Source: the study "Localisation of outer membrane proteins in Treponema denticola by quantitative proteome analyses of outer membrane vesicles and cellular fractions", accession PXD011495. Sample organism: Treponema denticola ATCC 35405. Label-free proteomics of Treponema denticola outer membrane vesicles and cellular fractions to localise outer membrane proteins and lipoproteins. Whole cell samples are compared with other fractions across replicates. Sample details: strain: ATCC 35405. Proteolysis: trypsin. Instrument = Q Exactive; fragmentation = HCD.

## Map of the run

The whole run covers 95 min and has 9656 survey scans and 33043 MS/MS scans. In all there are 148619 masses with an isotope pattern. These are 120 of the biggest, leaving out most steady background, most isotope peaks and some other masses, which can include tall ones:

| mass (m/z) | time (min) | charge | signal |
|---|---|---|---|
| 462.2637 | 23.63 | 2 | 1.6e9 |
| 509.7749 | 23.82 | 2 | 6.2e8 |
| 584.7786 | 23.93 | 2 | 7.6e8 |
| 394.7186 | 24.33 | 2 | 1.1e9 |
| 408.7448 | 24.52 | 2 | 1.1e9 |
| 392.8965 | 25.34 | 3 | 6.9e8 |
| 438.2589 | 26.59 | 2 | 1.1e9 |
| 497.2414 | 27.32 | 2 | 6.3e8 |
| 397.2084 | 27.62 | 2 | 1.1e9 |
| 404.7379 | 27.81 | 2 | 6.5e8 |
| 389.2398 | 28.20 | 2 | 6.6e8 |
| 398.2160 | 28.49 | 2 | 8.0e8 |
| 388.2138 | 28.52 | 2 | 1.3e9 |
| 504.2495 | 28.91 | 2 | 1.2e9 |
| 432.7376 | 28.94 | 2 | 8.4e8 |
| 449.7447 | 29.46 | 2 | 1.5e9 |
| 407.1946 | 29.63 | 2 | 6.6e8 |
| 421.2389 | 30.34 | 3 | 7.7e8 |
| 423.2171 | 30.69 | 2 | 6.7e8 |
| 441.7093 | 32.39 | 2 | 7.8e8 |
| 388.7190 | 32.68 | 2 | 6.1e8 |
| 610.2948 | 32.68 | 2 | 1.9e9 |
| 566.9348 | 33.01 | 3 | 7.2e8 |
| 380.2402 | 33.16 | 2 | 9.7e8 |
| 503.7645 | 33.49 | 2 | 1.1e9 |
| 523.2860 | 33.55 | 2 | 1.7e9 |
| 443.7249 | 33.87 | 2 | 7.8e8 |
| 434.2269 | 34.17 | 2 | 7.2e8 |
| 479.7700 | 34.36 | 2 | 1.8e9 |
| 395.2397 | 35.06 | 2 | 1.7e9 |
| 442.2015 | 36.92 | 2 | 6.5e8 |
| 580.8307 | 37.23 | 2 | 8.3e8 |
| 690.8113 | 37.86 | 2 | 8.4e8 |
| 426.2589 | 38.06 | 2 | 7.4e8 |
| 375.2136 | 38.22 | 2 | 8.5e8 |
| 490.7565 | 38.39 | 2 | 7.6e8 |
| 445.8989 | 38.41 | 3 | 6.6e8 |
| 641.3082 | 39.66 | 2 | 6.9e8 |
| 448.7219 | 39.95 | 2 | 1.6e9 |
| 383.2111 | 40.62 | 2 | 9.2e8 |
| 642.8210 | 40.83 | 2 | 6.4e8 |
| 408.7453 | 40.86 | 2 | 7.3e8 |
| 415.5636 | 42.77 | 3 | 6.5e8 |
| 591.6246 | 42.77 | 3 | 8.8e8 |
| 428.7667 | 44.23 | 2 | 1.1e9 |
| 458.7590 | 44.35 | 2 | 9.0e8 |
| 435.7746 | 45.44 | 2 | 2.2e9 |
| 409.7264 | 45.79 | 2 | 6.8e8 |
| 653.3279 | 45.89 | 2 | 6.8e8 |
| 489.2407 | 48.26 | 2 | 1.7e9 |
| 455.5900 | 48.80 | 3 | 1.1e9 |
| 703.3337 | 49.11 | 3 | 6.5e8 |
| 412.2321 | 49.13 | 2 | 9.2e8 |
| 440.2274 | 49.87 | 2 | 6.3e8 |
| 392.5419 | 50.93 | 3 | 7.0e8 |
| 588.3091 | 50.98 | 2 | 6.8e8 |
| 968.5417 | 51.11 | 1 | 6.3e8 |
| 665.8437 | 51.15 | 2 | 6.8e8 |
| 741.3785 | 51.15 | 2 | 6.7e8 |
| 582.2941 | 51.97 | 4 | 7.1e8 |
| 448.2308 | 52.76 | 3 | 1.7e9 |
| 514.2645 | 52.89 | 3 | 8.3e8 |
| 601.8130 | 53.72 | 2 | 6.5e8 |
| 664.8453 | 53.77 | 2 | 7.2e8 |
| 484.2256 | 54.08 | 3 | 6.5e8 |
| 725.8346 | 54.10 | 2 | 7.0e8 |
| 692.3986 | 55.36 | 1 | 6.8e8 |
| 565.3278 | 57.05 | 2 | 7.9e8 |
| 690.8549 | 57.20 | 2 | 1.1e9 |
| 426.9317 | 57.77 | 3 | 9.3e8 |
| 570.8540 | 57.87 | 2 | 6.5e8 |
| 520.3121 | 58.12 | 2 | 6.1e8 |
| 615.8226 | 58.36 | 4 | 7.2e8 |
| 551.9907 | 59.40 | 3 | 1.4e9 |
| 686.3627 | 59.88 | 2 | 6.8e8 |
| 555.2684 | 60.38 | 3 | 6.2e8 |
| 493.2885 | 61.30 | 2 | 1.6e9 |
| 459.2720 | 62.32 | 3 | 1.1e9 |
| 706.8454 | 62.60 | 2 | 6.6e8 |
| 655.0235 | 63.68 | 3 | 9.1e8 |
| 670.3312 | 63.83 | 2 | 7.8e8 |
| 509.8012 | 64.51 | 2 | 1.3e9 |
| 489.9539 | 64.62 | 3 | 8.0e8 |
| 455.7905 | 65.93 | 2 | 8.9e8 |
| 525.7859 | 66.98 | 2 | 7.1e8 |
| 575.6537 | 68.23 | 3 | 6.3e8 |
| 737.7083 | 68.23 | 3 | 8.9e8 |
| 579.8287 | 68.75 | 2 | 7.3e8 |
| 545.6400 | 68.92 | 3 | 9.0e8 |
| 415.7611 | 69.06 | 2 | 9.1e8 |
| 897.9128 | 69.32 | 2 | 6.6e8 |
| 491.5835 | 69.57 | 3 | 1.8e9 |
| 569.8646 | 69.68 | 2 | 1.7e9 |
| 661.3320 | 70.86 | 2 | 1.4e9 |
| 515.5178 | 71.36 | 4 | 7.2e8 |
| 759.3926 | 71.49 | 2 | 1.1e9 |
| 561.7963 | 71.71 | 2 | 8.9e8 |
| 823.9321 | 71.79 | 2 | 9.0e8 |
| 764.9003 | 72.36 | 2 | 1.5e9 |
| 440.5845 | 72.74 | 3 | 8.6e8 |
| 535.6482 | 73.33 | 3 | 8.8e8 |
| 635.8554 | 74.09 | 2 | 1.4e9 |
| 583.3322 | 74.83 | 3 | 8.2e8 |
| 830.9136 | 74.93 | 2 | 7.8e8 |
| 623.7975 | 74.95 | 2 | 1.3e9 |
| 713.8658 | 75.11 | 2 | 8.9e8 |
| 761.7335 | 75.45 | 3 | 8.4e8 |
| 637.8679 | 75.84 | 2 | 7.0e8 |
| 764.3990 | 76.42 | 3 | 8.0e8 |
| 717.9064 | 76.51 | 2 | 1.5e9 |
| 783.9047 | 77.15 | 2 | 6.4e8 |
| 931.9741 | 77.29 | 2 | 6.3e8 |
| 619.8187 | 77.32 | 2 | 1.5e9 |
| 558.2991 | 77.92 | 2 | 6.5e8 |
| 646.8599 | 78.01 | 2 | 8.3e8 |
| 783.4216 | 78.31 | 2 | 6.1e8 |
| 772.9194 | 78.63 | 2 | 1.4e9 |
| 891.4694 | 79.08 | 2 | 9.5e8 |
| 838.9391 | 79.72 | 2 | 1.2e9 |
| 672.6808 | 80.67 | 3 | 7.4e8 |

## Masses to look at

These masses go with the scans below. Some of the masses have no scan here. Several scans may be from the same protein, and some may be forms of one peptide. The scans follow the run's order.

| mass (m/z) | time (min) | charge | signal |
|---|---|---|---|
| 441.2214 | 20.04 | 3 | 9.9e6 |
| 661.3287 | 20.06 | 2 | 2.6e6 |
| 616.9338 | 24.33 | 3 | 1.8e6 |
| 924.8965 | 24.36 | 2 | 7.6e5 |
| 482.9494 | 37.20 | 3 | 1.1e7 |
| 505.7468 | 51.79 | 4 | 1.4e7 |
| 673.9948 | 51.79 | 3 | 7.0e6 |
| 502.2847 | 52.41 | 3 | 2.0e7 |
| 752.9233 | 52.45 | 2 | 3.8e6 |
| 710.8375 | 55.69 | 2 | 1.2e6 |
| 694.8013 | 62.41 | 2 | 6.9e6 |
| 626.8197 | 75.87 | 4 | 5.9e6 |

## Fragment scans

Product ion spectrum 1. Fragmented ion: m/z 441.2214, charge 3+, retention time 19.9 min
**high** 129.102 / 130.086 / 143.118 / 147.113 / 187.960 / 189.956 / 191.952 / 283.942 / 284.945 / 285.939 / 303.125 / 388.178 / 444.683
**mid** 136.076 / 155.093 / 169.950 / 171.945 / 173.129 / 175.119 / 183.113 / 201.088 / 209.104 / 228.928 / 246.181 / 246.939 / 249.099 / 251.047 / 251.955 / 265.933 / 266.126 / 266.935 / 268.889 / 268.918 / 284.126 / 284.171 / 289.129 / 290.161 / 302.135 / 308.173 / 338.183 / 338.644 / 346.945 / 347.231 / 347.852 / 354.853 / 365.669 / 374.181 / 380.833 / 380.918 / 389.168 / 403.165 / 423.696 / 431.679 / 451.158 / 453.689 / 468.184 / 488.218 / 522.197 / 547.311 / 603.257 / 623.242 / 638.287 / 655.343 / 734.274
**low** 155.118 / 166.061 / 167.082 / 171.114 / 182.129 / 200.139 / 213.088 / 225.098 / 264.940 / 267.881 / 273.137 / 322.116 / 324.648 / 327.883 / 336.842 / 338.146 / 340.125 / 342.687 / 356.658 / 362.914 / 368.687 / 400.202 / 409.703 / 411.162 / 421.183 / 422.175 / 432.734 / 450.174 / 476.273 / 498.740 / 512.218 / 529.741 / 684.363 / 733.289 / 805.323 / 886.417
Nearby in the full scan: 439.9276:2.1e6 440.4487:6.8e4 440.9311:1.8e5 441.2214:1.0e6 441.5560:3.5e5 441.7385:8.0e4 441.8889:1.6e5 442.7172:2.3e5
Top candidate: GLHQSDHAETVK
Chance of being right: 99%
Protein: Peptide methionine sulfoxide reductase MsrA (msrA, Q73PT7)
Identified fragments:
mz,ion
147.113,y1+ +K
246.181,y2+ +V
347.231,y3+ +T
476.273,y4+ +E
547.311,y5+ +A
684.363,y6+ +H
342.687,y6++
400.202,y7++ +D
886.417,y8+ +S
171.114,b2+ +GL
308.173,b3+ +H
638.287,b6+ +QSD
388.178,b7++ +H
423.696,b8++ +A
488.218,b9++ +E
129.102,y1-H2O+
130.086,y1-NH3+
498.740,y9-H2O++
290.161,b3-H2O+
529.741,b10-H2O++
143.118,a2+
284.126,internal-AET-H2O
302.135,internal-AET
322.116,internal-SDH-H2O
338.146,internal-HAE
340.125,internal-SDH
411.162,internal-SDHA
468.184,internal-HQSD

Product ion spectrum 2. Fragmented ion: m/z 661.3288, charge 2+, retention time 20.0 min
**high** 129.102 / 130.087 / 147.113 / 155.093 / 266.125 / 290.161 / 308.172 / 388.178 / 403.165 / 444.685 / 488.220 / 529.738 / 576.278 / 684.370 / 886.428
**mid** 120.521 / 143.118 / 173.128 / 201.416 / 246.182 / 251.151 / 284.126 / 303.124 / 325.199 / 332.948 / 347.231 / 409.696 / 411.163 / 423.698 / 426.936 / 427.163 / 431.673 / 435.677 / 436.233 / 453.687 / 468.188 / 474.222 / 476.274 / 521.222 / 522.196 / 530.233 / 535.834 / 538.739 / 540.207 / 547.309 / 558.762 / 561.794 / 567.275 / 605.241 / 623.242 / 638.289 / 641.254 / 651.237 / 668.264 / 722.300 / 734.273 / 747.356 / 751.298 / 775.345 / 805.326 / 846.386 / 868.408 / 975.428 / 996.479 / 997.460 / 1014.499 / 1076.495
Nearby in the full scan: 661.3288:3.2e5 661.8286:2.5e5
The same neutral mass as scan 1, at another charge and at about the same time. The peaks in common include that scan's b9++, y1+, y2+, y3+, y4+, y5+, y6+ and y8+.
Top candidate: GLHQSDHAETVK
Chance of being right: 99%
Protein: Peptide methionine sulfoxide reductase MsrA (msrA, Q73PT7)
Identified fragments:
mz,ion
147.113,y1+ +K
246.182,y2+ +V
347.231,y3+ +T
476.274,y4+ +E
547.309,y5+ +A
684.370,y6+ +H
886.428,y8+ +SD
1014.499,y9+ +Q
576.278,y10++ +H
308.172,b3+ +GLH
436.233,b4+ +Q
638.289,b6+ +SD
775.345,b7+ +H
388.178,b7++
846.386,b8+ +A
423.698,b8++
975.428,b9+ +E
488.220,b9++
538.739,b10++ +T
129.102,y1-H2O+
130.087,y1-NH3+
868.408,y8-H2O+
996.479,y9-H2O+
997.460,y9-NH3+
567.275,y10-H2O++
290.161,b3-H2O+
529.738,b10-H2O++
530.233,b10-NH3++
143.118,a2+
747.356,a7+
251.151,internal-LH
266.125,internal-HQ
411.163,internal-SDHA
468.188,internal-HQSD

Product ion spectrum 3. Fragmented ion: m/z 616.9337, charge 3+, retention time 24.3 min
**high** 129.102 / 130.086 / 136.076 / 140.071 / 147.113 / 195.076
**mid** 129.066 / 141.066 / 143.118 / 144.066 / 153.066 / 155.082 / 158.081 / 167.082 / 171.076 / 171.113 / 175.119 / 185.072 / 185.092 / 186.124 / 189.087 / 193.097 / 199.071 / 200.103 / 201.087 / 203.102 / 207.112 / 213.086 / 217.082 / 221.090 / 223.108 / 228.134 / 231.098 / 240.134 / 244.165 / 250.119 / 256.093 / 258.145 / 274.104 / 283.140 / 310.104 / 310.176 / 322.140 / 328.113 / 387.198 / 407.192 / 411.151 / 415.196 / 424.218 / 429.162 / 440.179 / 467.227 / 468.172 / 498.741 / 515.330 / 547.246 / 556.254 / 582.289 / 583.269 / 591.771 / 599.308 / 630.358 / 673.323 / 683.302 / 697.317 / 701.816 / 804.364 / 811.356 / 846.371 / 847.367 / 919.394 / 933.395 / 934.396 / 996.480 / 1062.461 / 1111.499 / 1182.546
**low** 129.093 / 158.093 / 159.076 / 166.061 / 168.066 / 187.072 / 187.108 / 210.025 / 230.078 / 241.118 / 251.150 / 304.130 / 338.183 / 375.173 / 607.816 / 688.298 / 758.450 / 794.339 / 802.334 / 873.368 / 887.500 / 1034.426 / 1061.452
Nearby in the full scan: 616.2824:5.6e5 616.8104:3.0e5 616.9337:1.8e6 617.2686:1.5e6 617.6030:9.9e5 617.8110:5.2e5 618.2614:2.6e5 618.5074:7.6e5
Top candidate: ETDTGYAN[Deamidated]GKNDSANYK
Chance of being right: 99%
Protein: Peptide methionine sulfoxide reductase MsrA (msrA, Q73PT7)
Identified fragments:
mz,ion
147.113,y1+ +K
310.176,y2+ +Y
424.218,y3+ +N
582.289,y5+ +SA
697.317,y6+ +D
811.356,y7+ +N
996.480,y9+ +GK
498.741,y9++
1111.499,y10+ +N[Deamidated]
556.254,y10++
1182.546,y11+ +A
591.771,y11++
701.816,y13++ +GY
231.098,b2+ +ET
129.102,y1-H2O+
130.086,y1-NH3+
407.192,y3-NH3+
794.339,y7-NH3+
547.246,y10-H2O++
213.086,b2-H2O+
328.113,b3-H2O+
429.162,b4-H2O+
203.102,a2+
256.093,internal-DTG-H2O
274.104,internal-DTG
304.130,internal-TGY-H2O
322.140,internal-TGY
415.196,internal-N[Deamidated]GKN
136.076,imm Y

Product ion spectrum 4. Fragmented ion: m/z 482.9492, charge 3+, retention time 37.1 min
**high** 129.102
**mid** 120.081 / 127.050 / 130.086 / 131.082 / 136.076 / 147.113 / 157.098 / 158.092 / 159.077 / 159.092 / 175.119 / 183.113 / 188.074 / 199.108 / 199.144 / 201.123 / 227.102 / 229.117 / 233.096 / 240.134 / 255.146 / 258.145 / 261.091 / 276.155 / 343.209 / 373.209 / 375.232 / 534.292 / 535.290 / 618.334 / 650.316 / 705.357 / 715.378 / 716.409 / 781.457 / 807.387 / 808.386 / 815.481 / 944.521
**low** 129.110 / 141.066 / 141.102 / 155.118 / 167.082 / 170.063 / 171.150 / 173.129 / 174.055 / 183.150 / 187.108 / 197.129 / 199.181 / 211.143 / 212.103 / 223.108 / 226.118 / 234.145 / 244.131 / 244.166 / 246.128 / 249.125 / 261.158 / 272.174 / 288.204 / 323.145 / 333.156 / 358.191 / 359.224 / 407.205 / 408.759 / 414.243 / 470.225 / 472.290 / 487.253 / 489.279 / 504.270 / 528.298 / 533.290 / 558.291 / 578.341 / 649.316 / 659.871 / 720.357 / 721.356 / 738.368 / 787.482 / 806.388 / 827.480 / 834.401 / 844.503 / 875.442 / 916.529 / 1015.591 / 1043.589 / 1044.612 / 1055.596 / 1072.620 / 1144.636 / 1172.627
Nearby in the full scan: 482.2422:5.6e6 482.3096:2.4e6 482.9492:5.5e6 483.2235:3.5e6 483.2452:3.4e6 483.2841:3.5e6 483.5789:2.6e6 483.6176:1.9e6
Top candidate: KYSRPIVVEVEK
Chance of being right: 99%
Protein: Peptide methionine sulfoxide reductase MsrA (msrA, Q73PT7)
Identified fragments:
mz,ion
147.113,y1+ +K
276.155,y2+ +E
504.270,y4+ +EV
815.481,y7+ +IVV
578.341,y10++ +SRP
659.871,y11++ +Y
535.290,b4+
844.503,b7+ +PIV
472.290,b8++ +V
1072.620,b9+ +E
129.102,y1-H2O+
130.086,y1-NH3+
258.145,y2-H2O+
358.191,y3-NH3+
827.480,b7-NH3+
414.243,b7-NH3++
1055.596,b9-NH3+
528.298,b9-NH3++
407.205,internal-YSR
136.076,imm Y
Probable second peptide in the scan: MEFANPEK/2 at m/z 483.22, with b2+ 261.091, y3+ 373.209, y4+ 487.253, y5+ 558.291, y6+ 705.357, y7+ 834.401

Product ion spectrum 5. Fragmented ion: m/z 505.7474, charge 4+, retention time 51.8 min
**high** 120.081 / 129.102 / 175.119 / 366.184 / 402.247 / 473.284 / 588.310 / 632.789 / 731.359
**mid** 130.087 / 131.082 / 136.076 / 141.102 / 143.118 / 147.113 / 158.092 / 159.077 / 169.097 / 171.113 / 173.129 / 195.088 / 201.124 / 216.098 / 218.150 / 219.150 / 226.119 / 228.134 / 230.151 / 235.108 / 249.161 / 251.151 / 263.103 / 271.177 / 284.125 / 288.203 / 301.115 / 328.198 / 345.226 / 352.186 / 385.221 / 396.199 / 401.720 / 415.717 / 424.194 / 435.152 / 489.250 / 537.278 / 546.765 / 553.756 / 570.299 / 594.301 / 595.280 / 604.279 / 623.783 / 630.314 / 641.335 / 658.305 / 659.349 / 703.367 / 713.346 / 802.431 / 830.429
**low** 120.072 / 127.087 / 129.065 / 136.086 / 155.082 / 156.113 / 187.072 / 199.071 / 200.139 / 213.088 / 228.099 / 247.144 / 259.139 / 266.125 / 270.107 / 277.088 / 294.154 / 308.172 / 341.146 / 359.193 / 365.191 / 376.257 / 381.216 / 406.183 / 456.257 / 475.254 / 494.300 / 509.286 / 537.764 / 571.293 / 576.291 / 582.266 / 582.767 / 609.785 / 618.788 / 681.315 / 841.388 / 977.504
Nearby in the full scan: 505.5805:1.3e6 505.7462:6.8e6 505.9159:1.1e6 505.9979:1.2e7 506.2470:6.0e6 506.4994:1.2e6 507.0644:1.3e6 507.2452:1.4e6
Top candidate: TGGAHLGHVFDDGPADAGGLR
Chance of being right: 99%
Protein: Peptide methionine sulfoxide reductase MsrA (msrA, Q73PT7)
Identified fragments:
mz,ion
175.119,y1+ +R
288.203,y2+ +L
345.226,y3+ +G
402.247,y4+ +G
473.284,y5+ +A
588.310,y6+ +D
659.349,y7+ +A
159.077,b2+ +TG
216.098,b3+ +G
424.194,b5+ +AH
537.278,b6+ +L
594.301,b7+ +G
731.359,b8+ +H
366.184,b8++
830.429,b9+ +V
415.717,b9++
977.504,b10+ +F
489.250,b10++
546.765,b11++ +D
604.279,b12++ +D
632.789,b13++ +G
681.315,b14++ +P
158.092,y1-NH3+
271.177,y2-NH3+
328.198,y3-NH3+
385.221,y4-NH3+
456.257,y5-NH3+
570.299,y6-H2O+
641.335,y7-H2O+
406.183,b5-H2O+
576.291,b7-H2O+
713.346,b8-H2O+
537.764,b11-H2O++
623.783,b13-H2O++
131.082,a2+
396.199,a5+
509.286,a6+
703.367,a8+
802.431,a9+
127.087,internal-GP-CO
129.065,internal-GA
141.102,internal-PA-CO
143.118,internal-LG-CO
155.082,internal-GP
169.097,internal-PA
171.113,internal-LG
187.072,internal-AD
195.088,internal-GH
219.150,internal-VF-CO
226.119,internal-GPA
228.134,internal-GGL
235.108,internal-FD-CO
247.144,internal-VF
251.151,internal-HL
263.103,internal-FD
266.125,internal-GAH
270.107,internal-DGP
284.125,internal-PAD
294.154,internal-GHV
301.115,internal-DAGG
308.172,internal-HLG
341.146,internal-DGPA
435.152,internal-FDDG
120.081,imm F

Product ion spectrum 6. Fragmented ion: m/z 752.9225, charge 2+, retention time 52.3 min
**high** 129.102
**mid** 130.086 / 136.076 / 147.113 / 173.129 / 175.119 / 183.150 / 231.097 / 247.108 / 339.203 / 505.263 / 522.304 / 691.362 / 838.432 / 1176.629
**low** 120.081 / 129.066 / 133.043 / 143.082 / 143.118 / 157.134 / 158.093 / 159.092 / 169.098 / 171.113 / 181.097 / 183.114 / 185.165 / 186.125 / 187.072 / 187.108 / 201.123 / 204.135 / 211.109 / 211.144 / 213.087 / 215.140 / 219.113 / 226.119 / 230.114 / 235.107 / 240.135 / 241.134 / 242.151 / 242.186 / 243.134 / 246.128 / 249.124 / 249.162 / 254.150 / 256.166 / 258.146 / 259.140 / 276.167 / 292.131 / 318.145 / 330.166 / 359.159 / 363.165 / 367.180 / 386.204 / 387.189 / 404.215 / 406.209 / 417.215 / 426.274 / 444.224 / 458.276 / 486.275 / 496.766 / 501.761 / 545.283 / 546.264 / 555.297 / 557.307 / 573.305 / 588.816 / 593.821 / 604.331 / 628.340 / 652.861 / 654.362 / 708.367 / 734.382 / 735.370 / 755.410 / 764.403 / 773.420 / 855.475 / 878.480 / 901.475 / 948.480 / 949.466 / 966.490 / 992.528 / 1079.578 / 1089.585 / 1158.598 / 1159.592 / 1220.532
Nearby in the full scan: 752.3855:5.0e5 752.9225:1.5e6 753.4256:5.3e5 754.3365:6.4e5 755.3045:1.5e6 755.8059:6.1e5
Top candidate: SLKPIQFSVTQEK
Chance of being right: 99%
Protein: Peptide methionine sulfoxide reductase MsrA (msrA, Q73PT7)
Identified fragments:
mz,ion
147.113,y1+ +K
404.215,y3+ +QE
505.263,y4+ +T
604.331,y5+ +V
691.362,y6+ +S
838.432,y7+ +F
966.490,y8+ +Q
1079.578,y9+ +I
1176.629,y10+ +P
588.816,y10++
652.861,y11++ +K
201.123,b2+ +SL
426.274,b4+ +KP
129.102,y1-H2O+
130.086,y1-NH3+
258.146,y2-H2O+
386.204,y3-H2O+
387.189,y3-NH3+
948.480,y8-H2O+
949.466,y8-NH3+
1159.592,y10-NH3+
183.114,b2-H2O+
173.129,a2+
339.203,internal-PIQ
359.159,internal-TQE
363.165,internal-QFS
486.275,internal-PIQF
573.305,internal-PIQFS
120.081,imm F

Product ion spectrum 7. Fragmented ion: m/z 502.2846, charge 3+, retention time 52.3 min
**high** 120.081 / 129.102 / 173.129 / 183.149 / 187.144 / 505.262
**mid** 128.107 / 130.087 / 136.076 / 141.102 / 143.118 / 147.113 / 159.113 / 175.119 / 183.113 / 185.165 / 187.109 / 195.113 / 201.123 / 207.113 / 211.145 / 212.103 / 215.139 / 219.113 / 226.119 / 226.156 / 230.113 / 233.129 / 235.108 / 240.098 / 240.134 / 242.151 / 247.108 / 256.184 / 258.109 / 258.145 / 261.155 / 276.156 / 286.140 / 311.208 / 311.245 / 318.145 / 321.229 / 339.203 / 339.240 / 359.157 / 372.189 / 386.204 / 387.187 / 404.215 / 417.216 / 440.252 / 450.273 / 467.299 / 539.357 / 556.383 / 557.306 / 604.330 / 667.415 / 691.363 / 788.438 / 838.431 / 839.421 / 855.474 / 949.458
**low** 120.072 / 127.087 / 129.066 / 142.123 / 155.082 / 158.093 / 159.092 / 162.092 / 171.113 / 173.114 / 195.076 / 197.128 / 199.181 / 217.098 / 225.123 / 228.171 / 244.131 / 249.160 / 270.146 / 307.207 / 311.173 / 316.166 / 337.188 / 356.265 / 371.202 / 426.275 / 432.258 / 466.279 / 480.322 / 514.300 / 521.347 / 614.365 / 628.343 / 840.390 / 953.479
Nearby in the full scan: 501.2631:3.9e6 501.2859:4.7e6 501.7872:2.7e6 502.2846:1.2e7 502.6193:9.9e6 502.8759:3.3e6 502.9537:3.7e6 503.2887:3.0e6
The same neutral mass as scan 6, in a different charge state and at about the same time. Shared peaks include that scan's b2+, b4+, y1+, y3+, y4+, y5+, y6+ and y7+.
Top candidate: SLKPIQFSVTQEK
Chance of being right: 99%
Protein: Peptide methionine sulfoxide reductase MsrA (msrA, Q73PT7)
Identified fragments:
mz,ion
147.113,y1+ +K
276.156,y2+ +E
404.215,y3+ +Q
505.262,y4+ +T
604.330,y5+ +V
691.363,y6+ +S
838.431,y7+ +F
201.123,b2+ +SL
426.275,b4+ +KP
539.357,b5+ +I
667.415,b6+ +Q
129.102,y1-H2O+
130.087,y1-NH3+
258.145,y2-H2O+
386.204,y3-H2O+
387.187,y3-NH3+
244.131,y4-H2O++
949.458,y8-NH3+
183.113,b2-H2O+
311.208,b3-H2O+
521.347,b5-H2O+
173.129,a2+
339.203,internal-PIQ
339.240,internal-LKP
359.157,internal-TQE
467.299,internal-KPIQ
120.081,imm F

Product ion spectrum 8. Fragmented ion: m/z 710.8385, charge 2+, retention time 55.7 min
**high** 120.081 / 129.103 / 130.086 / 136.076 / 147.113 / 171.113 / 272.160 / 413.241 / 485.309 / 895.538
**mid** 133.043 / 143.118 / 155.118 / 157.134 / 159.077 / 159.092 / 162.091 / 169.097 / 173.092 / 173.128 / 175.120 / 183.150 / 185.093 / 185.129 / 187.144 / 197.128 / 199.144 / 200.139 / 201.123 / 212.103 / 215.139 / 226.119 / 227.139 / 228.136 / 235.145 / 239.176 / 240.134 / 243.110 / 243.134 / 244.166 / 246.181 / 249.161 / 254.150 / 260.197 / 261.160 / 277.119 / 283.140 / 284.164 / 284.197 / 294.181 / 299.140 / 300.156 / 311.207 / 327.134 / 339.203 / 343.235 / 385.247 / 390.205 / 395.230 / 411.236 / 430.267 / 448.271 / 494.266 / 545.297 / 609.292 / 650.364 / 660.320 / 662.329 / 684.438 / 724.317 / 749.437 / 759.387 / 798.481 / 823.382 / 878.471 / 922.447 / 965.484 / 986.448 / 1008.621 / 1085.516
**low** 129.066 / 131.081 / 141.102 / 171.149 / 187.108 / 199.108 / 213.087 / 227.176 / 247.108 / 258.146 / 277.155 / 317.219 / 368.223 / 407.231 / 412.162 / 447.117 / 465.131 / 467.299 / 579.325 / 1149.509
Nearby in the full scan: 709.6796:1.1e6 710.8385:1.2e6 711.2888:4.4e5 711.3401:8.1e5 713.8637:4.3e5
Top candidate: TGIYYVDDSM[Oxidation]IK
Chance of being right: 99%
Protein: Peptide methionine sulfoxide reductase MsrA (msrA, Q73PT7)
Identified fragments:
mz,ion
147.113,y1+ +K
260.197,y2+ +I
407.231,y3+ +M[Oxidation]
494.266,y4+ +S
609.292,y5+ +D
724.317,y6+ +D
823.382,y7+ +V
986.448,y8+ +Y
1149.509,y9+ +Y
660.320,y11++ +GI
159.077,b2+ +TG
272.160,b3+ +I
129.103,y1-H2O+
130.086,y1-NH3+
343.235,y3-CH4SO+
390.205,y3-NH3+
430.267,y4-CH4SO+
545.297,y5-CH4SO+
759.387,y7-CH4SO+
922.447,y8-CH4SO+
1085.516,y9-CH4SO+
254.150,b3-H2O+
131.081,a2+
244.166,a3+
465.131,internal-DDSM[Oxidation]
136.076,imm Y
Probable second peptide in the scan: LGIELPNAKPAAVK/2 at m/z 710.93, with b2+ 171.113, y2+ 246.181, b3+ 284.197, y3+ 317.219, b4+ 413.241, y5+ 485.309, y7+ 684.438, y8+ 798.481, y9+ 895.538, y10+ 1008.621

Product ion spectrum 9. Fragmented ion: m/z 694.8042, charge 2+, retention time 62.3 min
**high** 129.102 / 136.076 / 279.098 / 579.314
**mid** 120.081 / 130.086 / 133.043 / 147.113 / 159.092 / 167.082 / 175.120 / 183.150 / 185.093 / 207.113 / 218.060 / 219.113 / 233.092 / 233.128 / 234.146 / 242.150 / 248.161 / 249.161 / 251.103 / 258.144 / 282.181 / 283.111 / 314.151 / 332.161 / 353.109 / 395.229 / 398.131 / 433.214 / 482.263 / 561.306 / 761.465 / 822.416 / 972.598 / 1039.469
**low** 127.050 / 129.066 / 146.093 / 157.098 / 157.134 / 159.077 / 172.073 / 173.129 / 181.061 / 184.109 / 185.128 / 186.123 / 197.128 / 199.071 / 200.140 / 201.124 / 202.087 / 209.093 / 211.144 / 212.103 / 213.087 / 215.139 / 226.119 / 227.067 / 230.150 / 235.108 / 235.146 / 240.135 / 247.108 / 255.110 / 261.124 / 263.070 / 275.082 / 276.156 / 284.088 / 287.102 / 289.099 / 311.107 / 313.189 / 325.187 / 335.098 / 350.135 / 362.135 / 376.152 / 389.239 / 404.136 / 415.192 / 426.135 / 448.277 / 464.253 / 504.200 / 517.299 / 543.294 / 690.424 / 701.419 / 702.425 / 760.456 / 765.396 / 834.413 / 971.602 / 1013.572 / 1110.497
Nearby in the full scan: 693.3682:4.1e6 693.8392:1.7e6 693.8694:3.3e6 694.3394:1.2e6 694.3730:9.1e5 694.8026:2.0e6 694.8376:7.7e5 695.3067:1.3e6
Top candidate: YDAGC[Carbamidomethyl]GWPSFTK
Chance of being right: 99%
Protein: Peptide methionine sulfoxide reductase MsrA (msrA, Q73PT7)
Identified fragments:
mz,ion
147.113,y1+ +K
248.161,y2+ +T
395.229,y3+ +F
482.263,y4+ +S
579.314,y5+ +P
765.396,y6+ +W
822.416,y7+ +G
1039.469,y9+ +GC[Carbamidomethyl]
1110.497,y10+ +A
279.098,b2+ +YD
350.135,b3+ +A
129.102,y1-H2O+
130.086,y1-NH3+
230.150,y2-H2O+
464.253,y4-H2O+
561.306,y5-H2O+
251.103,a2+
129.066,internal-AG
157.098,internal-PS-CO
167.082,internal-PS-H2O
185.093,internal-PS
207.113,internal-SF-CO
218.060,internal-GC[Carbamidomethyl]
235.108,internal-SF
275.082,internal-GC[Carbamidomethyl]G
289.099,internal-AGC[Carbamidomethyl]
314.151,internal-PSF-H2O
332.161,internal-PSF
404.136,internal-C[Carbamidomethyl]GW
120.081,imm F
133.043,imm C(cam)
136.076,imm Y
159.092,imm W

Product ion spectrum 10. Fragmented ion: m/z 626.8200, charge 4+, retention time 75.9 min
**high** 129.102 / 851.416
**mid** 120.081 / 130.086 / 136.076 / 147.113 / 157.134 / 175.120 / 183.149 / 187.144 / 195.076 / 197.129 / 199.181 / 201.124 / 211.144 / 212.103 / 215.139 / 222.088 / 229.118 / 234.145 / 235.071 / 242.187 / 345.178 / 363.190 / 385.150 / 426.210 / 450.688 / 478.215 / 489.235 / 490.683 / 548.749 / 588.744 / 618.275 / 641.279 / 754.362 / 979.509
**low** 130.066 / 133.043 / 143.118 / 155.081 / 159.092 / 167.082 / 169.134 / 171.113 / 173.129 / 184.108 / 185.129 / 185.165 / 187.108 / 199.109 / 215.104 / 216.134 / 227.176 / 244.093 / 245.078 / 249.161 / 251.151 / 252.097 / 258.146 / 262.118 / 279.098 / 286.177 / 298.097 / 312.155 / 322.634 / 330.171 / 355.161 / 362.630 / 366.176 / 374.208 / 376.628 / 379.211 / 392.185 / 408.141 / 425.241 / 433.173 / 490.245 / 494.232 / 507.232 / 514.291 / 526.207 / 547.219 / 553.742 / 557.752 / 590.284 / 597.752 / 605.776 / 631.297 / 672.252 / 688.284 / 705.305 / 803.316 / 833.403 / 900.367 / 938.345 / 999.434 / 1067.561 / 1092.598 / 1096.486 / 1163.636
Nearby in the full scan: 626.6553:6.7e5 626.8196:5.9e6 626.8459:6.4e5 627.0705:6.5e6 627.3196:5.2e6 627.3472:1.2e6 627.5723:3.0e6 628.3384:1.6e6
Top candidate: NPGGYC[Carbamidomethyl]HIDLTLALKPLYDESK
Chance of being right: 99%
Protein: Peptide methionine sulfoxide reductase MsrA (msrA, Q73PT7)
Identified fragments:
mz,ion
147.113,y1+ +K
234.145,y2+ +S
363.190,y3+ +E
478.215,y4+ +D
641.279,y5+ +Y
754.362,y6+ +L
851.416,y7+ +P
426.210,y7++
979.509,y8+ +K
1092.598,y9+ +L
1163.636,y10+ +A
212.103,b2+ +NP
129.102,y1-H2O+
130.086,y1-NH3+
216.134,y2-H2O+
345.178,y3-H2O+
833.403,y7-H2O+
195.076,b2-NH3+
252.097,b3-NH3+
184.108,a2+
286.177,internal-TLA
366.176,internal-HID
374.208,internal-PLY
392.185,internal-LYD
408.141,internal-YDE
489.235,internal-PLYD
526.207,internal-C[Carbamidomethyl]HID
618.275,internal-PLYDE
672.252,internal-PGGYC[Carbamidomethyl]H
133.043,imm C(cam)
136.076,imm Y

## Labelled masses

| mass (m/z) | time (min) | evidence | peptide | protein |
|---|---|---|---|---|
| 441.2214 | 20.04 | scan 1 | GLHQSDHAETVK | msrA |
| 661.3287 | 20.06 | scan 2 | GLHQSDHAETVK | msrA |
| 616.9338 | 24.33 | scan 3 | ETDTGYAN[Deamidated]GKNDSANYK | msrA |
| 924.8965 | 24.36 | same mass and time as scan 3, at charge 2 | ETDTGYAN[Deamidated]GKNDSANYK | msrA |
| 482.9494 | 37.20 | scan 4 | KYSRPIVVEVEK | msrA |
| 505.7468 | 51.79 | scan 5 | TGGAHLGHVFDDGPADAGGLR | msrA |
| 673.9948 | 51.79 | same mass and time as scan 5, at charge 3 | TGGAHLGHVFDDGPADAGGLR | msrA |
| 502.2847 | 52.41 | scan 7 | SLKPIQFSVTQEK | msrA |
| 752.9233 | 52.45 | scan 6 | SLKPIQFSVTQEK | msrA |
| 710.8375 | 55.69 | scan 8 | TGIYYVDDSM[Oxidation]IK | msrA |
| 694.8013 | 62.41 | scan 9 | YDAGC[Carbamidomethyl]GWPSFTK | msrA |
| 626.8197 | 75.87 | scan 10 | NPGGYC[Carbamidomethyl]HIDLTLALKPLYDESK | msrA |

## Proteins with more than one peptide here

- Scans 1, 2, 3, 4, 5, 6, 7, 8, 9 and 10: 8 peptides of Peptide methionine sulfoxide reductase MsrA (msrA, Q73PT7). These scans cover residues 27-55, 94-105, 117-128, 146-167, 179-191, 226-237 and 263-283 of its 317 residues.